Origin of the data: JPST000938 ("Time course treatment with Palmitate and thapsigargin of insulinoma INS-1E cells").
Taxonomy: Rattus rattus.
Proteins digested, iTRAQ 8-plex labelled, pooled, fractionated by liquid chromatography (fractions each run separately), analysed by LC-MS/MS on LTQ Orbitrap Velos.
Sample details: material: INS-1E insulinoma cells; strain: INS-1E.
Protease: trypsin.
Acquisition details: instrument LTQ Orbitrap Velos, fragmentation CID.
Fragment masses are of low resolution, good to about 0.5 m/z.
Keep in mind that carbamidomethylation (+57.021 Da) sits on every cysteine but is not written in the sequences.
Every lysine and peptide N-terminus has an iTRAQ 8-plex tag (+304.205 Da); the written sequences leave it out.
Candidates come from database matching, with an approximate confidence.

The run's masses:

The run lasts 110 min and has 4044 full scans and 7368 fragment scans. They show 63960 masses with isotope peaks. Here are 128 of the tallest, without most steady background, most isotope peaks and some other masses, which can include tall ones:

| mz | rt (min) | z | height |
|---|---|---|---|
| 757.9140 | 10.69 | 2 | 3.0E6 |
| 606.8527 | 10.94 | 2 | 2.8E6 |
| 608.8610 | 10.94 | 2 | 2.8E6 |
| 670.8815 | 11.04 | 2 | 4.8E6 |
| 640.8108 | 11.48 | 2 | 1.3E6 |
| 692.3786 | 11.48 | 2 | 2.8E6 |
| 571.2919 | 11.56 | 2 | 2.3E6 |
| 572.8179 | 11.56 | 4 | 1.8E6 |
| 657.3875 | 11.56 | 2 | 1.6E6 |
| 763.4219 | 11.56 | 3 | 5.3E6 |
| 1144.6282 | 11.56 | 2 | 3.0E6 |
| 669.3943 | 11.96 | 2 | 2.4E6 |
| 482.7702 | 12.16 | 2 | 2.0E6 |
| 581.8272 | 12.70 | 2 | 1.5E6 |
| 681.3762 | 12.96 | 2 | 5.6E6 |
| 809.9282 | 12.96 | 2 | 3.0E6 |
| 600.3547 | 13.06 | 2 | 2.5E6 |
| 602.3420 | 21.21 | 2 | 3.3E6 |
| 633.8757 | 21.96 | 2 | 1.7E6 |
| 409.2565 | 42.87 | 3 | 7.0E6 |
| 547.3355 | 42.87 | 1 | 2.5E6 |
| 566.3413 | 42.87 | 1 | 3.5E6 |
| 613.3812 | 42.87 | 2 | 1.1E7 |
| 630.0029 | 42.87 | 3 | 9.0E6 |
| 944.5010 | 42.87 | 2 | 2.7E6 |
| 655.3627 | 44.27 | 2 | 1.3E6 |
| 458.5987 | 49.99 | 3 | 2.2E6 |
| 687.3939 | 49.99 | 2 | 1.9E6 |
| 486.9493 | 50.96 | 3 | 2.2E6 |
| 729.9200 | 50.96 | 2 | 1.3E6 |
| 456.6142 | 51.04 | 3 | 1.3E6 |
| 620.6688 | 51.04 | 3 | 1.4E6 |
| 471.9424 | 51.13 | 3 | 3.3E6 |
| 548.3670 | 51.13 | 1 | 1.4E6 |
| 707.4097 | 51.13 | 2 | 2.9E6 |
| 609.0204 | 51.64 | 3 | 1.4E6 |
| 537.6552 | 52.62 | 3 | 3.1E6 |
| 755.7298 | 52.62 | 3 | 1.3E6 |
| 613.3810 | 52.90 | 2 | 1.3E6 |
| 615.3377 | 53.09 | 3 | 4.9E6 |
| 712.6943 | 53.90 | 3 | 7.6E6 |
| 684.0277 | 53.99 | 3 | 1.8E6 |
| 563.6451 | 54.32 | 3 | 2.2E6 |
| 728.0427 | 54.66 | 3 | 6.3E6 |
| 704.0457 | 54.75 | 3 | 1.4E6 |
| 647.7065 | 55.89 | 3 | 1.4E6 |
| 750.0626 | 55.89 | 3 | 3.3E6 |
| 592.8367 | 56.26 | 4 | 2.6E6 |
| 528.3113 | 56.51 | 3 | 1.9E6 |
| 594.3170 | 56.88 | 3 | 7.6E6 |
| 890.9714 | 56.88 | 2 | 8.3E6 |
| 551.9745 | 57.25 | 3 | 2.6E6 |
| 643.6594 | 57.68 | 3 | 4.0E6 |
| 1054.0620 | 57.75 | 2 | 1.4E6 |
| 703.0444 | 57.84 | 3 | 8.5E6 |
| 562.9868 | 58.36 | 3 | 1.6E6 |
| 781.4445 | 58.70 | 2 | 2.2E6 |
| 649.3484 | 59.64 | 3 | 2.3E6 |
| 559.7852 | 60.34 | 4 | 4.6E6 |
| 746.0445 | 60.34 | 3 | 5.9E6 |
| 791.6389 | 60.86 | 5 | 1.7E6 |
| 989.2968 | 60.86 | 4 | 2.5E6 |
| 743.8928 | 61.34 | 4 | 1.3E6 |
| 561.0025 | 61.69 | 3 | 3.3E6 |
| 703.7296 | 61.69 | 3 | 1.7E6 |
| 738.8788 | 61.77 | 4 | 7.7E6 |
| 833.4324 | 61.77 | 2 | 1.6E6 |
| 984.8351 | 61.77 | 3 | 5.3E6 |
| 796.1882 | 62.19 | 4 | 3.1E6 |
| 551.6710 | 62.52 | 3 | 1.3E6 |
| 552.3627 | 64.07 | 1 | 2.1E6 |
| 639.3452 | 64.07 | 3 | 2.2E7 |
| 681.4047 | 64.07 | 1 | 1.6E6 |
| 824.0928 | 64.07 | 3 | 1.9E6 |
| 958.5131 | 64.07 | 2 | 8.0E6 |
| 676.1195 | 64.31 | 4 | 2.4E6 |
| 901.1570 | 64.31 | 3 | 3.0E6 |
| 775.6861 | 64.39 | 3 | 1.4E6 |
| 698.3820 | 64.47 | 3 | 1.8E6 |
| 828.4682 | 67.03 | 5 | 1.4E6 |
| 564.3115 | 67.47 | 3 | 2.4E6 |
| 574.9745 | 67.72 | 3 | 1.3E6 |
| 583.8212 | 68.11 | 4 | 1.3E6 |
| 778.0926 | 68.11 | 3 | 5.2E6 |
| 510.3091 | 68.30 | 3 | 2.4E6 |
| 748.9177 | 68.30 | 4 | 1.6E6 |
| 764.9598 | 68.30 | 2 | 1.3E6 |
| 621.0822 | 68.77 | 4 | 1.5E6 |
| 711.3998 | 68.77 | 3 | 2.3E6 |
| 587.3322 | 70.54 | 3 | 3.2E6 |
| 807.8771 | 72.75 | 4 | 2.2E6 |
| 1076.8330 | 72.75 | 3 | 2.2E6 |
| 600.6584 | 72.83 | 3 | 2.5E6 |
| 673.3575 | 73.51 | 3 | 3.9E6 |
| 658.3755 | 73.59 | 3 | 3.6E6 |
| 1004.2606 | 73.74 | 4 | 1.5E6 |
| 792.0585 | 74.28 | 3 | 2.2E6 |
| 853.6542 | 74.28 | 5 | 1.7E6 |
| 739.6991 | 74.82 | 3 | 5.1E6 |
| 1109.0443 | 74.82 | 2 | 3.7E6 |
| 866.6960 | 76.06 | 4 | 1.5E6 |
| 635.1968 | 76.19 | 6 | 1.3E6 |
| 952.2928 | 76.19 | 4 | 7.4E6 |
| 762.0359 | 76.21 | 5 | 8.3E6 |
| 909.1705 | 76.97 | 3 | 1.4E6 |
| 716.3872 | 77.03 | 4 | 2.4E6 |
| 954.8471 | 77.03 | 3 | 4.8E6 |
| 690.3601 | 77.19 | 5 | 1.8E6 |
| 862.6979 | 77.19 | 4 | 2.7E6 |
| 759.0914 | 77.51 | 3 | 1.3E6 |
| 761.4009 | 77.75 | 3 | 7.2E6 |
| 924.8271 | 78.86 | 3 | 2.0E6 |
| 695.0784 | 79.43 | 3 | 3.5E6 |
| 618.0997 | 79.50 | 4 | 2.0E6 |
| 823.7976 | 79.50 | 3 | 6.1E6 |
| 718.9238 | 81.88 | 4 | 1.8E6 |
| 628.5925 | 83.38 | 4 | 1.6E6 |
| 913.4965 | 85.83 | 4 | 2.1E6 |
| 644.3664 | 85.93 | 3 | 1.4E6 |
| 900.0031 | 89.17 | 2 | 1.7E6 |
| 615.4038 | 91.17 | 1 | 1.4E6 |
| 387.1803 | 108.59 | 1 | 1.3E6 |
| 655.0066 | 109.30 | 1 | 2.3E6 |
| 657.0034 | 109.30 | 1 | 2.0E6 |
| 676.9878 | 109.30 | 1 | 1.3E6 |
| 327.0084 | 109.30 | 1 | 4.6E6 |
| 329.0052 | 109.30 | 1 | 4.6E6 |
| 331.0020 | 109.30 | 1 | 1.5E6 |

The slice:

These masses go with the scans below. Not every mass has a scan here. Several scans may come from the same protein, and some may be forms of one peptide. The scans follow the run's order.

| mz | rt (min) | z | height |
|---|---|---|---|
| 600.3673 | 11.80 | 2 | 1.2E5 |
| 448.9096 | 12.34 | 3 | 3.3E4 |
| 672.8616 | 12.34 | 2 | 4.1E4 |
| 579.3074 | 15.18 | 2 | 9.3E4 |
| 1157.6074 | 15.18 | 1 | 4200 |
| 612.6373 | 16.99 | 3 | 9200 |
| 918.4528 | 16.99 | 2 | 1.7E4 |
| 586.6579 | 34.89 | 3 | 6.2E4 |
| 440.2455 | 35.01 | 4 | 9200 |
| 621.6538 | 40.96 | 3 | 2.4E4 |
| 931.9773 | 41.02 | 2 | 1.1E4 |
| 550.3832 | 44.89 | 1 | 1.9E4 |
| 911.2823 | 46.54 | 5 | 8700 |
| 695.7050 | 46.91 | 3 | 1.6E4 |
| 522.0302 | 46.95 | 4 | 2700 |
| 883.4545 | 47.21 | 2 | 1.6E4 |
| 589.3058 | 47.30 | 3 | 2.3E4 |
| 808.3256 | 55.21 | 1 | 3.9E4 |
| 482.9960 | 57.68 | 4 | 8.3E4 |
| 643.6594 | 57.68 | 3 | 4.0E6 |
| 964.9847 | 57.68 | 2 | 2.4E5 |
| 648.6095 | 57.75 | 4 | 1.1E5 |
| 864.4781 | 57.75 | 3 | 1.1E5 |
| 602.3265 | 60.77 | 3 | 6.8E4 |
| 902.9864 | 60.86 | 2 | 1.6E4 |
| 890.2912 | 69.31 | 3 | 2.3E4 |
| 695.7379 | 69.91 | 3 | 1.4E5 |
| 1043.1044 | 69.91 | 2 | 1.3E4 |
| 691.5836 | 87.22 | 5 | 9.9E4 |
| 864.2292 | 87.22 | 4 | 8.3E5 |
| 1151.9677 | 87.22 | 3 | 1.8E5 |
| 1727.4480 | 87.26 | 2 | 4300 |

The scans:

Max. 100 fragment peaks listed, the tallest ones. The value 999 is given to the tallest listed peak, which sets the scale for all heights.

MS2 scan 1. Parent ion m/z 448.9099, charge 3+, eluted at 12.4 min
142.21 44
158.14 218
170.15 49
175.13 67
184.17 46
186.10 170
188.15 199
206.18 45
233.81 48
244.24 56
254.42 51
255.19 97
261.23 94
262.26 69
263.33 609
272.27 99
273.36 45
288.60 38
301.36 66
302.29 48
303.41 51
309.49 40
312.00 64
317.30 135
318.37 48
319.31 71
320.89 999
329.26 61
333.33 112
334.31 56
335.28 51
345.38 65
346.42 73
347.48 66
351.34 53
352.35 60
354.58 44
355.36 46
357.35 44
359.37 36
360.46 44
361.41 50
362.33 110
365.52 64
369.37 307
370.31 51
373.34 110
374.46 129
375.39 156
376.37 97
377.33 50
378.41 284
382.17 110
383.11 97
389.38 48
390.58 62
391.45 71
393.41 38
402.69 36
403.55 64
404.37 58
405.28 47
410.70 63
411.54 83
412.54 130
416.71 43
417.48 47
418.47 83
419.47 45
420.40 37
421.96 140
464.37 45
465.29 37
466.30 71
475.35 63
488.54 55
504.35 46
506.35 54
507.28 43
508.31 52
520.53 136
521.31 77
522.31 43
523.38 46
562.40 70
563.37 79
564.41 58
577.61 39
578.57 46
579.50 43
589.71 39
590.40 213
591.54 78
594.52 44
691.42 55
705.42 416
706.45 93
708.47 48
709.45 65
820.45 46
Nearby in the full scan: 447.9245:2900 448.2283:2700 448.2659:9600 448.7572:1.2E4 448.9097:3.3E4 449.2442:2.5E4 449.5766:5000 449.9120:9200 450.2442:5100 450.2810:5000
Top hit: GLDDDRPPR
ID confidence: high, 99%
Source protein: Eukaryotic translation initiation factor 3 subunit A (Eif3a, Q1JU68, Rattus norvegicus)
Identified fragments:
- y1, 175.13
- y2, 272.27
- y3, 369.37
- y4²⁺, 263.33
- y5²⁺, 320.89
- y6²⁺, 378.41
- b1, 362.33
- b2, 475.35
- b3, 590.40
- b4, 705.42
- b5, 820.45
- y1-NH3, 158.14
- y2-NH3, 255.19
- a3, 562.40
- y3 13C, 370.31
- b3 13C, 591.54
- b4 13C, 706.45

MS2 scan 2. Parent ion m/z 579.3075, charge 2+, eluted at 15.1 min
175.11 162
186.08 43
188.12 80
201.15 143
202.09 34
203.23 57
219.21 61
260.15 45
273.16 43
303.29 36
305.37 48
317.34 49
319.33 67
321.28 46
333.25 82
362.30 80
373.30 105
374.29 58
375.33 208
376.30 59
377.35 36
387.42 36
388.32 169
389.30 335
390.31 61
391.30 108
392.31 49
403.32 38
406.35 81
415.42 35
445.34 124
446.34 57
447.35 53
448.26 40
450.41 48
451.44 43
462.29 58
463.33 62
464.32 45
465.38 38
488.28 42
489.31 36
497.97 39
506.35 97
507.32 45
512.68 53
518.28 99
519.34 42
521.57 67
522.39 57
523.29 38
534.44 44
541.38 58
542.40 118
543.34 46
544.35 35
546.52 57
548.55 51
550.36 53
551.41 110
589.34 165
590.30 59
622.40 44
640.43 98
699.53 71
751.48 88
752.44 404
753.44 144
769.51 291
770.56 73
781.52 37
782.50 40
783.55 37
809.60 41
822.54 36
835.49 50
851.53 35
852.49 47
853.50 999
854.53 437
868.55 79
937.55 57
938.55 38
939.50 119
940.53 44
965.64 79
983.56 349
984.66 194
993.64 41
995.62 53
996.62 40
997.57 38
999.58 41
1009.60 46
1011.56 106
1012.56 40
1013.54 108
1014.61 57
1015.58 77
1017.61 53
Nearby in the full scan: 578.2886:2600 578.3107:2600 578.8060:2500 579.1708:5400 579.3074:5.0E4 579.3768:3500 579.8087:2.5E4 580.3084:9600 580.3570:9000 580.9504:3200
Top hit: TYAEVDR
ID confidence: fairly high, 95%
Source protein: Formin-binding protein 1 (Fnbp1, Q8R511, Rattus norvegicus)
Identified fragments:
- y1, 175.11
- y3, 389.30
- y4, 518.28
- y5, 589.34
- y6, 752.44
- b1, 406.35
- b3, 640.43
- b4, 769.51
- b5, 868.55
- b6, 983.56
- y2-NH3, 273.16
- b2-H2O, 551.41
- b3-H2O, 622.40
- b4-H2O, 751.48
- b6-H2O, 965.64
- a2, 541.38
- y3 13C, 390.31
- y4 13C, 519.34
- y5 13C, 590.30
- y6 13C, 753.44
- b4 13C, 770.56
- b6 13C, 984.66

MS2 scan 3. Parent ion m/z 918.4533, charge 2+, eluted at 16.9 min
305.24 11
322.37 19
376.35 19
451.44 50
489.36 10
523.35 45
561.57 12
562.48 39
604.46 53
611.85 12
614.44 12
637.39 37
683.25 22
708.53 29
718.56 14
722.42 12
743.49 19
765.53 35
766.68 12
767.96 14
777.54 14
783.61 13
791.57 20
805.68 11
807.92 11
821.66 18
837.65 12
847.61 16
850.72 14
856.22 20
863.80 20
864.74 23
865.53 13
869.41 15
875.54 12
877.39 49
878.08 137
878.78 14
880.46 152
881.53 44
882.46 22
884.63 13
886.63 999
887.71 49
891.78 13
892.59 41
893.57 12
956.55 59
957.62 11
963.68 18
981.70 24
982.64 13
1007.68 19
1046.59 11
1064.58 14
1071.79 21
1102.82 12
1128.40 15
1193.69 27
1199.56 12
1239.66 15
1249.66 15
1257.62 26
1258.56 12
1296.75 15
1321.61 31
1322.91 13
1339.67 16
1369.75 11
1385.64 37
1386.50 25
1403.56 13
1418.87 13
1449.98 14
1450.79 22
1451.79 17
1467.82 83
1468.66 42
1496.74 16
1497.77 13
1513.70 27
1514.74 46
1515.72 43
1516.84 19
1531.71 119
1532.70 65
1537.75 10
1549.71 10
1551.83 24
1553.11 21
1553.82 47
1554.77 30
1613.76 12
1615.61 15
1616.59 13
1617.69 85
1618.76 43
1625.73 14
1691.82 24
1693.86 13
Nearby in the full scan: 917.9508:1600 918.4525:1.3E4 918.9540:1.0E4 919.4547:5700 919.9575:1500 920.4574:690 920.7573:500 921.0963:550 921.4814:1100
Top hit: W[+31.9898]NQDTM[+15.9949]EQK
ID confidence: low, 40%
Source protein: Splicing factor 1 (Sf1, F1LM37, Rattus norvegicus), if the peptide is right
Identified fragments:
- y1, 451.44
- y3, 708.53
- y5, 956.55
- b1, 523.35
- b2, 637.39
- b3, 765.53
- b4, 880.46
- b5, 981.70
- b7, 1257.62
- b8, 1385.64
- y2-NH3, 562.48
- b3 13C, 766.68
- b4 13C, 881.53
- y5 13C, 957.62
- b5 13C, 982.64
- b7 13C, 1258.56
- b8 13C, 1386.50

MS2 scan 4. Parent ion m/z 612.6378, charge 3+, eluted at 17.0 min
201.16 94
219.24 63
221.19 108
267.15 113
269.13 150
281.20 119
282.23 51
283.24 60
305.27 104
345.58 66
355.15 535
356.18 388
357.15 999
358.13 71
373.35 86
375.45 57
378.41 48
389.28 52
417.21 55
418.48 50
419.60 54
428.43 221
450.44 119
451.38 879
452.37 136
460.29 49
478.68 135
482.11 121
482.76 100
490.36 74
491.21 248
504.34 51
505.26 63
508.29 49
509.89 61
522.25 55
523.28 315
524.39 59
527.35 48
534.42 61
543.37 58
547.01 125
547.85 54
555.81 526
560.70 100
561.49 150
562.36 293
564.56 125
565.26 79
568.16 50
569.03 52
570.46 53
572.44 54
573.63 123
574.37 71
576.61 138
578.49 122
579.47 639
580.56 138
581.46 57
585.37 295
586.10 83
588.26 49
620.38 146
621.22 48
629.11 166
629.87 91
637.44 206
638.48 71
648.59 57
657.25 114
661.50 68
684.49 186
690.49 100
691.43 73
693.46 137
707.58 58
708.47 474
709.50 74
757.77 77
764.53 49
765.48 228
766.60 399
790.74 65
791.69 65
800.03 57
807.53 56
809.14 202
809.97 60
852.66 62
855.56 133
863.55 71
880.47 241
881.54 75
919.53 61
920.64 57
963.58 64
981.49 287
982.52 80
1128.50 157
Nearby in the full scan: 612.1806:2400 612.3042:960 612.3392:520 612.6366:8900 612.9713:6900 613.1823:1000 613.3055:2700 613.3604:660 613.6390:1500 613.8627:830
Top hit: W[+31.9898]NQDTM[+15.9949]EQK
ID confidence: fairly high, 90%
Source protein: Splicing factor 1 (Sf1, F1LM37, Rattus norvegicus)
Identified fragments:
- y1, 451.38
- y2, 579.47
- y3, 708.47
- y4, 855.56
- y4²⁺, 428.43
- y5²⁺, 478.68
- y8²⁺, 657.25
- b1, 523.28
- b2, 637.44
- b3, 765.48
- b4, 880.47
- b5, 981.49
- b5²⁺, 491.21
- b6, 1128.50
- b8²⁺, 693.46
- y2-H2O, 561.49
- y2-NH3, 562.36
- y3-H2O, 690.49
- b6-H2O²⁺, 555.81
- b8-H2O²⁺, 684.49
- b2-NH3 or b7-H2O²⁺, 620.38
- y1 13C, 452.37
- b1 13C, 524.39
- y2 13C, 580.56
- b2 13C, 638.48
- y3 13C, 709.50
- b4 13C, 881.54
- b5 13C, 982.52

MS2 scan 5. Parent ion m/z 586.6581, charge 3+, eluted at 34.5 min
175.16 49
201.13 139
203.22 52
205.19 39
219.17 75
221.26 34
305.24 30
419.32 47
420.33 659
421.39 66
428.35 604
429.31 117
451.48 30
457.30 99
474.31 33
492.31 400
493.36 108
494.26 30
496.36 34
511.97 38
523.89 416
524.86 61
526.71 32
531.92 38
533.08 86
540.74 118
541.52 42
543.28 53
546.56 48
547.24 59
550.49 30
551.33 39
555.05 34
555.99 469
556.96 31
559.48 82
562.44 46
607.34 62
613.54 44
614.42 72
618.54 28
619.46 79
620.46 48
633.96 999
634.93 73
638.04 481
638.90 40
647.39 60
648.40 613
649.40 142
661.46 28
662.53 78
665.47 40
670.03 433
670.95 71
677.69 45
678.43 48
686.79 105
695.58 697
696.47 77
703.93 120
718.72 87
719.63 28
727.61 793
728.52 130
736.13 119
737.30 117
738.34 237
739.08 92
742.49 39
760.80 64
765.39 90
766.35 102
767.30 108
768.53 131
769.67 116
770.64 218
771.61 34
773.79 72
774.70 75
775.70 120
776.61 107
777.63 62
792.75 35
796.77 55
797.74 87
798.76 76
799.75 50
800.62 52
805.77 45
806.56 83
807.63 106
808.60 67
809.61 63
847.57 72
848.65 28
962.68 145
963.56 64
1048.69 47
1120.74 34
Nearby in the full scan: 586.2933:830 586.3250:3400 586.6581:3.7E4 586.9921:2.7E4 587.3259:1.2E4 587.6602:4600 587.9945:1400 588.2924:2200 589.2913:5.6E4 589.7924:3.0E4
Top hit: DLDKADGM[+15.9949]IR
ID confidence: high, 99%
Source protein: Plectin (Plec, P30427, Rattus norvegicus)
Identified fragments:
- y1, 175.16
- y4, 492.31
- y5, 607.34
- y6, 678.43
- y7²⁺, 555.99
- y8²⁺, 613.54
- y9²⁺, 670.03
- b1, 420.33
- b3, 648.40
- b4²⁺, 540.74
- b6²⁺, 633.96
- b7²⁺, 662.53
- b8²⁺, 736.13
- b1 13C, 421.39
- y4 13C, 493.36
- b3 13C, 649.40

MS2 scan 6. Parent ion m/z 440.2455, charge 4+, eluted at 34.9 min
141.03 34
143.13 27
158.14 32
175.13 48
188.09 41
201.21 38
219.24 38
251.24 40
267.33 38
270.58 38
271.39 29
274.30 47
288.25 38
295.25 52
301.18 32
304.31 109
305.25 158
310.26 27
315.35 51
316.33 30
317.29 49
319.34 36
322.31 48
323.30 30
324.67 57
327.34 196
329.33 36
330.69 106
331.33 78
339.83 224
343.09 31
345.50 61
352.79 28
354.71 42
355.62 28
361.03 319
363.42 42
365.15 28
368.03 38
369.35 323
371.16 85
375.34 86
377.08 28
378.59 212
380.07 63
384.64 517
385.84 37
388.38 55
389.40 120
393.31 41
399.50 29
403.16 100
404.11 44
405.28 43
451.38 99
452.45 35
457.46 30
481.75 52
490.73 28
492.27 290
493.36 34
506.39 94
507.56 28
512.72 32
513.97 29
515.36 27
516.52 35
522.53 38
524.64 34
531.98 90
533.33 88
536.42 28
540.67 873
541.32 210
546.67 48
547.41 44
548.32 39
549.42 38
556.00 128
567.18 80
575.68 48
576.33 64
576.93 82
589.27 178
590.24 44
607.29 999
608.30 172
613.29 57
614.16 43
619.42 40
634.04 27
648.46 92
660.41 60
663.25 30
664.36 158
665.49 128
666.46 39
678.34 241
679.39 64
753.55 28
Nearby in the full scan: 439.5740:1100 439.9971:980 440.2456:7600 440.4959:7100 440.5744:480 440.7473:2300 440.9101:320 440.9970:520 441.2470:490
Same neutral mass as scan 5, at another charge and at about the same time. Recurring here: that scan's b3, b4²⁺, y1, y4, y5, y6 and y7²⁺.
Top hit: DLDKADGM[+15.9949]IR
ID confidence: high, 98%
Source protein: Plectin (Plec, P30427, Rattus norvegicus)
Identified fragments:
- y1, 175.13
- y2, 288.25
- y4, 492.27
- y5, 607.29
- y5²⁺, 304.31
- y6, 678.34
- y6²⁺, 339.83
- y7²⁺, 556.00
- y7³⁺, 371.16
- b2, 533.33
- b3, 648.46
- b4²⁺, 540.67
- y4 13C, 493.36
- y5 13C, 608.30
- y6 13C, 679.39

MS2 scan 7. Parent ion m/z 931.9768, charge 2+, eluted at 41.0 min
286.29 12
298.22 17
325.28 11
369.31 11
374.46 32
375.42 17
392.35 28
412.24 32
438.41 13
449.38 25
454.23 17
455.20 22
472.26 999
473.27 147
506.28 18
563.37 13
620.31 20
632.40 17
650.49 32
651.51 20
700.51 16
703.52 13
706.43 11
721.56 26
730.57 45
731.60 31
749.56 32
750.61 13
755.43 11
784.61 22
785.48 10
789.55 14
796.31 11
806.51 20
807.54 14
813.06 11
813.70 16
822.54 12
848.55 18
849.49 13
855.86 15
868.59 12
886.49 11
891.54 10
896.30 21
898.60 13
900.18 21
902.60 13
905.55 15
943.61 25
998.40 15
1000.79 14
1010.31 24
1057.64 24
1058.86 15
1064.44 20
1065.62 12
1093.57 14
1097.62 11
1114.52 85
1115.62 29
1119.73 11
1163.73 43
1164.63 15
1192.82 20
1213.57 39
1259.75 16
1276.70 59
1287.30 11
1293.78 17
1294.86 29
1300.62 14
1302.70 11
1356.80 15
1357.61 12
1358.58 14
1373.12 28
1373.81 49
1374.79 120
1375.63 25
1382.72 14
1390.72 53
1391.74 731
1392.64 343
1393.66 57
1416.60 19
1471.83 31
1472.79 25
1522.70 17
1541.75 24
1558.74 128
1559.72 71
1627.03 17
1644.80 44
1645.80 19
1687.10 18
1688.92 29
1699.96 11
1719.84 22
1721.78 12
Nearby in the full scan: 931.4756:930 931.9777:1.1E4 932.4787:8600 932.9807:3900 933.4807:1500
Top hit: SGGGSVGNGSVLDPAER
ID confidence: high, 99%
Source protein: Plectin (Plec, A0ABK0KYZ1, Rattus norvegicus)
Identified fragments:
- y4, 472.26
- y9, 943.61
- y10, 1057.64
- y11, 1114.52
- y12, 1213.57
- b1, 392.35
- b2, 449.38
- b5, 650.49
- b6, 749.56
- b11, 1163.73
- b12, 1276.70
- b13, 1391.74
- b16, 1688.92
- y4-NH3, 455.20
- b13-H2O, 1373.81
- b13-NH3, 1374.79
- b15-H2O, 1541.75
- a6, 721.56
- y4 13C, 473.27
- b6 13C, 750.61
- y11 13C, 1115.62
- b11 13C, 1164.63
- b13-NH3 13C, 1375.63
- b13 13C, 1392.64

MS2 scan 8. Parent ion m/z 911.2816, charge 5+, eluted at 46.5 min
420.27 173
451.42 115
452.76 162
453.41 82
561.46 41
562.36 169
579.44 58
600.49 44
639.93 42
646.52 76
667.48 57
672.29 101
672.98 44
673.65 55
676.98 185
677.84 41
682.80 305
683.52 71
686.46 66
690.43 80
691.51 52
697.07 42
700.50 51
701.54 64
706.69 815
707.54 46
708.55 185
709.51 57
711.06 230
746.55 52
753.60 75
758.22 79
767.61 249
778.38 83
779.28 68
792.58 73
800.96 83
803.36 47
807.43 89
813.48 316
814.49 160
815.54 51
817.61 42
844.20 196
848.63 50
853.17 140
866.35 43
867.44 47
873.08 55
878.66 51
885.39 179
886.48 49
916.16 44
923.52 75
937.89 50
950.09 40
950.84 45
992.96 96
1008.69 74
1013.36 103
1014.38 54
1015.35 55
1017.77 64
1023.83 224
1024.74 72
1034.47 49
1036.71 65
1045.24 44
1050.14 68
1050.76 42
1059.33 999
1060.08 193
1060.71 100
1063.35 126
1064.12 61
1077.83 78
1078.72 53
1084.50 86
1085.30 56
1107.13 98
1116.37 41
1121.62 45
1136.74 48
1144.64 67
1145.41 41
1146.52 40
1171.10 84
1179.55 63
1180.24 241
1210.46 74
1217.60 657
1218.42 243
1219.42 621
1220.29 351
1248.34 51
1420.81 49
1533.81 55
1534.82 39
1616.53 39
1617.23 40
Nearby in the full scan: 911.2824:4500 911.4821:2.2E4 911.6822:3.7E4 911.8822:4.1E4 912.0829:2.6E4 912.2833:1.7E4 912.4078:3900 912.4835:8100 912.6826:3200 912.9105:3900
Top hit: NGLSHPKPDSSSTQAPGEESETEKEIPVEQK
ID confidence: high, 98%
Source protein: Nucleolar RNA helicase 2 (Ddx21, Q3B8Q1, Rattus norvegicus)
Identified fragments:
- y1, 451.42
- y2, 579.44
- y3, 708.55
- y4, 807.43
- y5²⁺, 452.76
- y6, 1017.77
- y12²⁺, 1013.36
- y15²⁺, 1171.10
- y16²⁺, 1219.42
- b7²⁺, 672.29
- b9²⁺, 778.38
- b16²⁺, 1107.13
- y2-NH3, 562.36
- y3-H2O, 690.43
- b5 or y16³⁺, 813.48
- y3 13C, 709.51

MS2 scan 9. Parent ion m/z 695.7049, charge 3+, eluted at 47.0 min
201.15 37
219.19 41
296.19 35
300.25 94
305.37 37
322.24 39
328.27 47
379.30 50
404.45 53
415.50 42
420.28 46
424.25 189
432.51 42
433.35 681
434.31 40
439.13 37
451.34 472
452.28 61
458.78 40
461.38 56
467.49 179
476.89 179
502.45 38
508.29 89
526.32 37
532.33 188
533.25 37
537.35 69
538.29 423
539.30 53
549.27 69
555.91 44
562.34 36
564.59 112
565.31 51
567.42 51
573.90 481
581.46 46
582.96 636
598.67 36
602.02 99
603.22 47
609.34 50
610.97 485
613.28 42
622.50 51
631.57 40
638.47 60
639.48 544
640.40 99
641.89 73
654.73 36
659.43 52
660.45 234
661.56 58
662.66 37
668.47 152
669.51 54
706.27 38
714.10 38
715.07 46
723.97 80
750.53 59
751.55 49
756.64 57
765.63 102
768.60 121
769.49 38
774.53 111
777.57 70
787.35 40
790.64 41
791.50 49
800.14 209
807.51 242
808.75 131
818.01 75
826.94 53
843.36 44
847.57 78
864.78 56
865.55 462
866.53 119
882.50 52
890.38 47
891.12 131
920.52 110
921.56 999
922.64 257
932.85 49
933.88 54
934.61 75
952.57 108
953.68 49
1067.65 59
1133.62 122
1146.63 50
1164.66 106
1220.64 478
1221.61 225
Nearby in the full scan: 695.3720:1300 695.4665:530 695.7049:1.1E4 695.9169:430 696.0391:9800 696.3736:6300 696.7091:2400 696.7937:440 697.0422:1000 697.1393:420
Top hit: QVQFNPDSPETSK
ID confidence: high, 99%
Source protein: a variant or close relative of mitogen-activated protein kinase kinase kinase (Map3k3, A6HK01, Rattus norvegicus)
Identified fragments:
- y1, 451.34
- y2, 538.29
- y3, 639.48
- y5, 865.55
- y6, 952.57
- y6²⁺, 476.89
- y7, 1067.65
- y8, 1164.66
- y8²⁺, 582.96
- y11²⁺, 777.57
- y12²⁺, 826.94
- b2, 532.33
- b3, 660.45
- b4, 807.51
- b5, 921.56
- b7, 1133.62
- b8, 1220.64
- b8²⁺, 610.97
- b9²⁺, 659.43
- b10²⁺, 723.97
- b11²⁺, 774.53
- y5-H2O, 847.57
- y8-H2O²⁺, 573.90
- b8-H2O²⁺, 602.02
- b11-H2O²⁺, 765.63
- y4 or y11-H2O²⁺, 768.60
- y1 13C, 452.28
- b2 13C, 533.25
- y2 13C, 539.30
- y3 13C, 640.40
- b3 13C, 661.56
- y5 13C, 866.53
- b5 13C, 922.64
- y6 13C, 953.68
- b8 13C, 1221.61

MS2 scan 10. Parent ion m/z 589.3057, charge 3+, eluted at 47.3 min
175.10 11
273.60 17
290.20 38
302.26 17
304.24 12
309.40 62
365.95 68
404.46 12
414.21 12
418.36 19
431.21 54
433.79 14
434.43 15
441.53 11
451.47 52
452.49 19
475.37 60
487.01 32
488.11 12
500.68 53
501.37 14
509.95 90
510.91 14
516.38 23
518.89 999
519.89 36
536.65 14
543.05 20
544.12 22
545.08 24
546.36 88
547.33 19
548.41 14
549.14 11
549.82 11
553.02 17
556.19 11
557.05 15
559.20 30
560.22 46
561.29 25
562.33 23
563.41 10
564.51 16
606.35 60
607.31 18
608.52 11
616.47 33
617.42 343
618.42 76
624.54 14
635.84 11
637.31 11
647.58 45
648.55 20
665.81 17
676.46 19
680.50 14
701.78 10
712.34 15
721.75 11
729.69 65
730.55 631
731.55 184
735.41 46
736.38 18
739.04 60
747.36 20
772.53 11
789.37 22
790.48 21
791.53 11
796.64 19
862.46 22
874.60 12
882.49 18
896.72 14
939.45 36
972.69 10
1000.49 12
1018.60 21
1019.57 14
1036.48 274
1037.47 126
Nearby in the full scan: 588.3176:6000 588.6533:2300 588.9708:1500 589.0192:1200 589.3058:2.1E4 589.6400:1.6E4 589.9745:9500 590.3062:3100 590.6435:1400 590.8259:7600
Top hit: VAAALPGM[+15.9949]ESTQDR
ID confidence: high, 99%
Source protein: Ras-related protein Rab-6A (Rab6a, Q9WVB1, Rattus norvegicus)
Identified fragments:
- y2, 290.20
- y5, 606.35
- y6, 735.41
- y8, 939.45
- y9, 1036.48
- y9²⁺, 518.89
- b2, 475.37
- b3, 546.36
- b4, 617.42
- b5, 730.55
- b8²⁺, 516.38
- b12²⁺, 739.04
- y9-H2O²⁺, 509.95
- b3 13C, 547.33
- y5 13C, 607.31
- b4 13C, 618.42
- b5 13C, 731.55
- y6 13C, 736.38
- y9 13C, 1037.47

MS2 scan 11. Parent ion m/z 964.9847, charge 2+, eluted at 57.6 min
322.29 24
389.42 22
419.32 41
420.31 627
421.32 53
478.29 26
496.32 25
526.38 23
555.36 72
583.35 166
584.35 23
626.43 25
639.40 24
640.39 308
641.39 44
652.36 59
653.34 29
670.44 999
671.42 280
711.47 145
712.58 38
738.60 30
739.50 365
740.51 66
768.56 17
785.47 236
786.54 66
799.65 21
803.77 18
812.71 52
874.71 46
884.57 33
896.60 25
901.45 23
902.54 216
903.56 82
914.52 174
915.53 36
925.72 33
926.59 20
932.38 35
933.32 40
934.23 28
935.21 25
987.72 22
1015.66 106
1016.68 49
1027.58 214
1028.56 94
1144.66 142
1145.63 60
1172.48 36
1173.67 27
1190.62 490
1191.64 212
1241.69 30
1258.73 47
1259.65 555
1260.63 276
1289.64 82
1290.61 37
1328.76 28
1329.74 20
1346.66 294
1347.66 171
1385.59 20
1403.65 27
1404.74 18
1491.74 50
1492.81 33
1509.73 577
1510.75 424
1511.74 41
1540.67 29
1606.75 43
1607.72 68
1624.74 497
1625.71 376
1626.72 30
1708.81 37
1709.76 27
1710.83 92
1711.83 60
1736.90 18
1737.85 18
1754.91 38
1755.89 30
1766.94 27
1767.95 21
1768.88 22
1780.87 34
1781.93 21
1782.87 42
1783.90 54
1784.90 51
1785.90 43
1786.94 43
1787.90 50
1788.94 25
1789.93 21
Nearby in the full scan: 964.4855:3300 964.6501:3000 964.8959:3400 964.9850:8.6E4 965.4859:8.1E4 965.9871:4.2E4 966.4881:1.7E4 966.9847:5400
Top hit: DYGVYLEDSGHTLR
ID confidence: high, 99%
Source protein: Peroxiredoxin-4 (Prdx4, Q9Z0V5, Rattus norvegicus)
Identified fragments:
- y3, 389.42
- y4, 526.38
- y6, 670.44
- y7, 785.47
- y8, 914.52
- y9, 1027.58
- y10, 1190.62
- y11, 1289.64
- y13, 1509.73
- b1, 420.31
- b3, 640.39
- b4, 739.50
- b5, 902.54
- b6, 1015.66
- b7, 1144.66
- b8, 1259.65
- b10, 1403.65
- b11, 1540.67
- b13, 1754.91
- y6-H2O, 652.36
- y13-H2O, 1491.74
- b5-H2O, 884.57
- b8-H2O, 1241.69
- b13-H2O, 1736.90
- a2, 555.36
- a4, 711.47
- y5 or b2, 583.35
- b9 or y12, 1346.66
- b1 13C, 421.32
- b3 13C, 641.39
- y6 13C, 671.42
- b4 13C, 740.51
- y7 13C, 786.54
- b5 13C, 903.56
- y8 13C, 915.53
- b6 13C, 1016.68
- y9 13C, 1028.56
- b7 13C, 1145.63
- y10 13C, 1191.64
- b8 13C, 1260.63
- y11 13C, 1290.61
- b10 13C, 1404.74
- y13 13C, 1510.75
- b13 13C, 1755.89

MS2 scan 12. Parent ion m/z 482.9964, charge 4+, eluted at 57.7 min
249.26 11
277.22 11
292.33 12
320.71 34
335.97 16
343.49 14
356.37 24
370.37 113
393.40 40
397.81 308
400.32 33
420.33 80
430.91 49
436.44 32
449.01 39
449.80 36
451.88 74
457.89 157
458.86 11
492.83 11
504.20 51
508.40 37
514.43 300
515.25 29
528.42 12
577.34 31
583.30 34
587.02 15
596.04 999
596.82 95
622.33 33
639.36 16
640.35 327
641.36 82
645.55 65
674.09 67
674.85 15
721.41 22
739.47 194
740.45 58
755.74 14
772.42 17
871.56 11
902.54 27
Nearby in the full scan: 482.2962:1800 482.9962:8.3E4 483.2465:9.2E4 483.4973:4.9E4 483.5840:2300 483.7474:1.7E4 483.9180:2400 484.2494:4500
The same neutral mass as scan 11, at another charge and at about the same time. Recurring here: scan 11's b1, b3, b4 and b5.
Top hit: DYGVYLEDSGHTLR
ID confidence: high, 99%
Source protein: Peroxiredoxin-4 (Prdx4, Q9Z0V5, Rattus norvegicus)
Identified fragments:
- y7²⁺, 393.40
- y8²⁺, 457.89
- y9²⁺, 514.43
- y10²⁺, 596.04
- y10³⁺, 397.81
- y11²⁺, 645.55
- b1, 420.33
- b3, 640.35
- b4, 739.47
- b4²⁺, 370.37
- b5, 902.54
- b3-H2O, 622.33
- b4-H2O, 721.41
- b3 13C, 641.36
- b4 13C, 740.45

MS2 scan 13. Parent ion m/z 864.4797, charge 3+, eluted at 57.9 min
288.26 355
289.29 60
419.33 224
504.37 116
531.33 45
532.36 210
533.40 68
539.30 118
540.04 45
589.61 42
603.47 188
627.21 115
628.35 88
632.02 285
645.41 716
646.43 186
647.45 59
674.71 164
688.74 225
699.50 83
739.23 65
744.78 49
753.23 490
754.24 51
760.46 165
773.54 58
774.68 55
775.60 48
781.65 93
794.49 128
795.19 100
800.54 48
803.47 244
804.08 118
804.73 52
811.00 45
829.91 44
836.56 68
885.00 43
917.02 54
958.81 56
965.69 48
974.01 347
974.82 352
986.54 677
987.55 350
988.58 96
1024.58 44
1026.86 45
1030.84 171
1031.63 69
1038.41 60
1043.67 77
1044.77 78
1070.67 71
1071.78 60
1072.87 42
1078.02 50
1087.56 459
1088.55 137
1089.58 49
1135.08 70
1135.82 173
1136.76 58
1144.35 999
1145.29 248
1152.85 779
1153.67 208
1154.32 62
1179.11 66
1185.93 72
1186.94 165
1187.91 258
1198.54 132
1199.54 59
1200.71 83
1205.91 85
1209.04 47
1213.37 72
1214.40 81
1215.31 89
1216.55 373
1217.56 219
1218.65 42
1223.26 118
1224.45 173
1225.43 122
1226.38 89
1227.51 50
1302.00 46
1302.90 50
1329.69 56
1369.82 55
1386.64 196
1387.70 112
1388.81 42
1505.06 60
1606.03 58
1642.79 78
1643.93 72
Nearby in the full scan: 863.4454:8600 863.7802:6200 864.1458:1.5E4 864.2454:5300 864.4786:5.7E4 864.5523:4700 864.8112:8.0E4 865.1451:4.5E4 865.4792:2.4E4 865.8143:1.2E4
Top hit: NILKQGIETPEDQNDLR
ID confidence: high, 99%
Source protein: Splicing factor 1 (Sf1, F1LM37, Rattus norvegicus)
Identified fragments:
- y2, 288.26
- y5, 645.41
- y6, 760.46
- y8, 986.54
- y9, 1087.56
- y10, 1216.55
- y11, 1329.69
- y12, 1386.64
- y15²⁺, 1030.84
- b1, 419.33
- b2, 532.36
- b4²⁺, 539.30
- b5, 1205.91
- b5²⁺, 603.47
- b6²⁺, 632.02
- b7²⁺, 688.74
- b8, 1505.06
- b8²⁺, 753.23
- b9, 1606.03
- b9²⁺, 803.47
- b15²⁺, 1152.85
- y10-H2O, 1198.54
- b5-H2O, 1187.91
- b9-H2O²⁺, 794.49
- a2, 504.37
- y14²⁺ or b12²⁺, 974.01
- b2 13C, 533.40
- y5 13C, 646.43
- y8 13C, 987.55
- y9 13C, 1088.55
- y10 13C, 1217.56
- y12 13C, 1387.70

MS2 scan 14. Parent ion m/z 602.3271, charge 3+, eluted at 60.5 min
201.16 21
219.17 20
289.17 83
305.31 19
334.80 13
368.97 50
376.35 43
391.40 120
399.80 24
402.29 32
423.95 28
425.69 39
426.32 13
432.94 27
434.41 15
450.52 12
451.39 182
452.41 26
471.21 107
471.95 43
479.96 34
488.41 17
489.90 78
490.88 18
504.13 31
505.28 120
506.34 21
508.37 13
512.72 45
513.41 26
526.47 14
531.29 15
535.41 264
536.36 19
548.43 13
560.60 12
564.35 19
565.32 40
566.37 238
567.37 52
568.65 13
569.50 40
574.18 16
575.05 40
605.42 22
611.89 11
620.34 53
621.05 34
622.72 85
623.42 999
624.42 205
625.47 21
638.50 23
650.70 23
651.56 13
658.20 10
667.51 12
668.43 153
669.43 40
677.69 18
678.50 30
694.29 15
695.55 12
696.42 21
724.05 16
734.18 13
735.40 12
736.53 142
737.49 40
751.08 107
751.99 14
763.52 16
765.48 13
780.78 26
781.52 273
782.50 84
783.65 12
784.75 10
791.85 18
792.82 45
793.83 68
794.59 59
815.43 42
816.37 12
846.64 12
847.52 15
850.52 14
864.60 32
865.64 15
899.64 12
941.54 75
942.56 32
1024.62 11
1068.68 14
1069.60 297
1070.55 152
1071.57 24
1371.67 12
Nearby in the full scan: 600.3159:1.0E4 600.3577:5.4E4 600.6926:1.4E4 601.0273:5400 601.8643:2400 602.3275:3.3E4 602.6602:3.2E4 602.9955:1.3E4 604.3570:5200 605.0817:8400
Top hit: AEYLCQIGDK
ID confidence: high, 99%
Source protein: 26S proteasome non-ATPase regulatory subunit 6 (Psmd6, Q6PCT9, Rattus norvegicus)
Identified fragments:
- y1, 451.39
- y2, 566.37
- y3, 623.42
- y4, 736.53
- y4²⁺, 368.97
- y5, 864.60
- y5²⁺, 432.94
- y6, 1024.62
- y7²⁺, 569.50
- b1, 376.35
- b2, 505.28
- b3, 668.43
- b4, 781.52
- b4²⁺, 391.40
- b5, 941.54
- b5²⁺, 471.21
- b6, 1069.60
- b6²⁺, 535.41
- b8²⁺, 620.34
- y3-H2O, 605.42
- y5-H2O²⁺, 423.95
- y1 13C, 452.41
- b2 13C, 506.34
- y2 13C, 567.37
- y3 13C, 624.42
- b3 13C, 669.43
- y4 13C, 737.49
- b4 13C, 782.50
- y5 13C, 865.64
- b5 13C, 942.56
- b6 13C, 1070.55

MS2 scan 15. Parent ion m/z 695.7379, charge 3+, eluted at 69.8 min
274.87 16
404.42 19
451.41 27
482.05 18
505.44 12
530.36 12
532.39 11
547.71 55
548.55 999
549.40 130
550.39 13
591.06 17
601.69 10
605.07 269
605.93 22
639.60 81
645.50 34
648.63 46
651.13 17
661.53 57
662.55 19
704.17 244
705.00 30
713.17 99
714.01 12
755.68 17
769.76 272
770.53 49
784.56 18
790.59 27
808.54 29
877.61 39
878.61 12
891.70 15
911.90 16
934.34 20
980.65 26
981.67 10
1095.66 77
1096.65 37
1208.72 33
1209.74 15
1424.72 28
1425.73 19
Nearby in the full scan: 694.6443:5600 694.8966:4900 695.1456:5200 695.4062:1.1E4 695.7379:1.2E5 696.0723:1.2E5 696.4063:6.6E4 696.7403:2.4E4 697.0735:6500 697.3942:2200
Top hit: VQIYTADISEIPK
ID confidence: high, 99%
Source protein: Nuclear receptor binding SET domain protein 2 (Nsd2, D4A9J4, Rattus norvegicus)
Identified fragments:
- y1, 451.41
- y3, 661.53
- y5, 877.61
- b2, 532.39
- b3, 645.50
- b4, 808.54
- b6, 980.65
- b7, 1095.66
- b8, 1208.72
- b8²⁺, 605.07
- b9²⁺, 648.63
- b10, 1424.72
- b10²⁺, 713.17
- b11²⁺, 769.76
- b10-H2O²⁺, 704.17
- b7²⁺ or y2, 548.55
- y9²⁺ or b9-H2O²⁺, 639.60
- y3 13C, 662.55
- y5 13C, 878.61
- b6 13C, 981.67
- b7 13C, 1096.65
- b8 13C, 1209.74
- b10 13C, 1425.73

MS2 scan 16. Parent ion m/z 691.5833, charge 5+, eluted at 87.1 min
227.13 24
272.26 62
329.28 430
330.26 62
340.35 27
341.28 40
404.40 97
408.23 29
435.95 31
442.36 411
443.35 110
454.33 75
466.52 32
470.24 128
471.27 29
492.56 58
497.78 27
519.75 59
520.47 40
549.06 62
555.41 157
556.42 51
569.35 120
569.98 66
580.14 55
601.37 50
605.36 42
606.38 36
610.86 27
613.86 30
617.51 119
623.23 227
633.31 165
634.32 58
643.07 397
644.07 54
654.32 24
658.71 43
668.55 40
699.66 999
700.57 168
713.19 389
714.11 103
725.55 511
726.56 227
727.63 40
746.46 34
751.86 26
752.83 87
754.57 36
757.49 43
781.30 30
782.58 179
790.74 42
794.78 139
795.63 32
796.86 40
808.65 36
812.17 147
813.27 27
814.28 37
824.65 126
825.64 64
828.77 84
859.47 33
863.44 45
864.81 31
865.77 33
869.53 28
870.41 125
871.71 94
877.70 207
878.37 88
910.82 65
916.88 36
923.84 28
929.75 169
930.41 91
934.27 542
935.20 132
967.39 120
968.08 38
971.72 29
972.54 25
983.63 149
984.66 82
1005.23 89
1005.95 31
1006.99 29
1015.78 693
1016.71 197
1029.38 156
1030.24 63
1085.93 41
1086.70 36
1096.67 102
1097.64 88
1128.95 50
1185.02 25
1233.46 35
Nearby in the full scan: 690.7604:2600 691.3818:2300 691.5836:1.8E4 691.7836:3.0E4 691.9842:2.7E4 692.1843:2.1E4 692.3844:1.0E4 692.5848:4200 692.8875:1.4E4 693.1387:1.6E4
Top hit: VSDKVM[+15.9949]IPQDEYPEINFVGLLIGPR
ID confidence: high, 99%
Source protein: Splicing factor 1 (Sf1, F1LM37, Rattus norvegicus)
Identified fragments:
- y2, 272.26
- y3, 329.28
- y4, 442.36
- y5, 555.41
- y6, 668.55
- y7, 725.55
- y8, 824.65
- y9, 971.72
- y13²⁺, 713.19
- y14²⁺, 794.78
- y18²⁺, 1029.38
- b1, 404.40
- b5²⁺, 569.35
- b6²⁺, 643.07
- b7²⁺, 699.66
- b9²⁺, 812.17
- b11²⁺, 934.27
- b12²⁺, 1015.78
- y4 13C, 443.35
- y5 13C, 556.42
- y7 13C, 726.56
- y8 13C, 825.64

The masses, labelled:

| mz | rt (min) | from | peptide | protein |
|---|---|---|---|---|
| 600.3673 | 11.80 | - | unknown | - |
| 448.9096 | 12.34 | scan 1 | GLDDDRPPR | Eif3a |
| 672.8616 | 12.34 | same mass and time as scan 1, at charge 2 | GLDDDRPPR | Eif3a |
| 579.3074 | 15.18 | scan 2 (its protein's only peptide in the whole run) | TYAEVDR | Fnbp1 (rests on one peptide) |
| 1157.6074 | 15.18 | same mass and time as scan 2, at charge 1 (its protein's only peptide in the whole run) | TYAEVDR | Fnbp1 (rests on one peptide) |
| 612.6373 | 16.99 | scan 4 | W[+31.9898]NQDTM[+15.9949]EQK | Sf1 |
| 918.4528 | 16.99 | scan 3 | W[+31.9898]NQDTM[+15.9949]EQK (only a guess) | Sf1, if the peptide is right |
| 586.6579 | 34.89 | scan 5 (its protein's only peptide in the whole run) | DLDKADGM[+15.9949]IR | Plec (rests on one peptide) |
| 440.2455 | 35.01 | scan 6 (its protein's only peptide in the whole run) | DLDKADGM[+15.9949]IR | Plec (rests on one peptide) |
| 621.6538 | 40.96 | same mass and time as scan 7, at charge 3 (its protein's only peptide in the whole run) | SGGGSVGNGSVLDPAER | Plec (rests on one peptide) |
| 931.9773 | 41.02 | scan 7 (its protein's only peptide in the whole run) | SGGGSVGNGSVLDPAER | Plec (rests on one peptide) |
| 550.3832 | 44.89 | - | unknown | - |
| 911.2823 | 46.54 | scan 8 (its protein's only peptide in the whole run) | NGLSHPKPDSSSTQAPGEESETEKEIPVEQK | Ddx21 (rests on one peptide) |
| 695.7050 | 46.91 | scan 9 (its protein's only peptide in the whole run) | QVQFNPDSPETSK | a variant or close relative of Map3k3 (rests on one peptide) |
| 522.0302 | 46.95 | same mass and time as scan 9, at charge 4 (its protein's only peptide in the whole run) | QVQFNPDSPETSK | a variant or close relative of Map3k3 (rests on one peptide) |
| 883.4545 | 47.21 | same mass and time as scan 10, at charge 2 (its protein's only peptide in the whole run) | VAAALPGM[+15.9949]ESTQDR | Rab6a (rests on one peptide) |
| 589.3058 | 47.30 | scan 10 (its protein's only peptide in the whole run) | VAAALPGM[+15.9949]ESTQDR | Rab6a (rests on one peptide) |
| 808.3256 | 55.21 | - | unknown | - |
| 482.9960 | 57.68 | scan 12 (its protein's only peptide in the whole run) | DYGVYLEDSGHTLR | Prdx4 (rests on one peptide) |
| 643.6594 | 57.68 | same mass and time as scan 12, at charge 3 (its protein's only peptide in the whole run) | DYGVYLEDSGHTLR | Prdx4 (rests on one peptide) |
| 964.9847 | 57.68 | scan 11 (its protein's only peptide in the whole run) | DYGVYLEDSGHTLR | Prdx4 (rests on one peptide) |
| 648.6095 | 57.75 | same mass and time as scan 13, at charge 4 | NILKQGIETPEDQNDLR | Sf1 |
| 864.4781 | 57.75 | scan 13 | NILKQGIETPEDQNDLR | Sf1 |
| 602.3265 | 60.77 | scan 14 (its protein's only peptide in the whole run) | AEYLCQIGDK | Psmd6 (rests on one peptide) |
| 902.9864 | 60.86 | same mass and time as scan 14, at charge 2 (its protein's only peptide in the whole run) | AEYLCQIGDK | Psmd6 (rests on one peptide) |
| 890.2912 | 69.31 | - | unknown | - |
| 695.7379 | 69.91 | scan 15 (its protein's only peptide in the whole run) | VQIYTADISEIPK | Nsd2 (rests on one peptide) |
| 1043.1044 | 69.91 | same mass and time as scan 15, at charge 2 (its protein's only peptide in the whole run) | VQIYTADISEIPK | Nsd2 (rests on one peptide) |
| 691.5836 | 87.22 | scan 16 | VSDKVM[+15.9949]IPQDEYPEINFVGLLIGPR | Sf1 |
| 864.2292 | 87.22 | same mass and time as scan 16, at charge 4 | VSDKVM[+15.9949]IPQDEYPEINFVGLLIGPR | Sf1 |
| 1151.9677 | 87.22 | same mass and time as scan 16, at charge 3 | VSDKVM[+15.9949]IPQDEYPEINFVGLLIGPR | Sf1 |
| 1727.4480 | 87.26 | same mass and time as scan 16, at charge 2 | VSDKVM[+15.9949]IPQDEYPEINFVGLLIGPR | Sf1 |

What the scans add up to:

- Scans 4, 13 and 16: 3 peptides of Splicing factor 1 (Sf1, F1LM37, Rattus norvegicus). These scans cover residues 24-32, 138-162 and 226-242 of its 641 residues. Scan 3 may belong here too.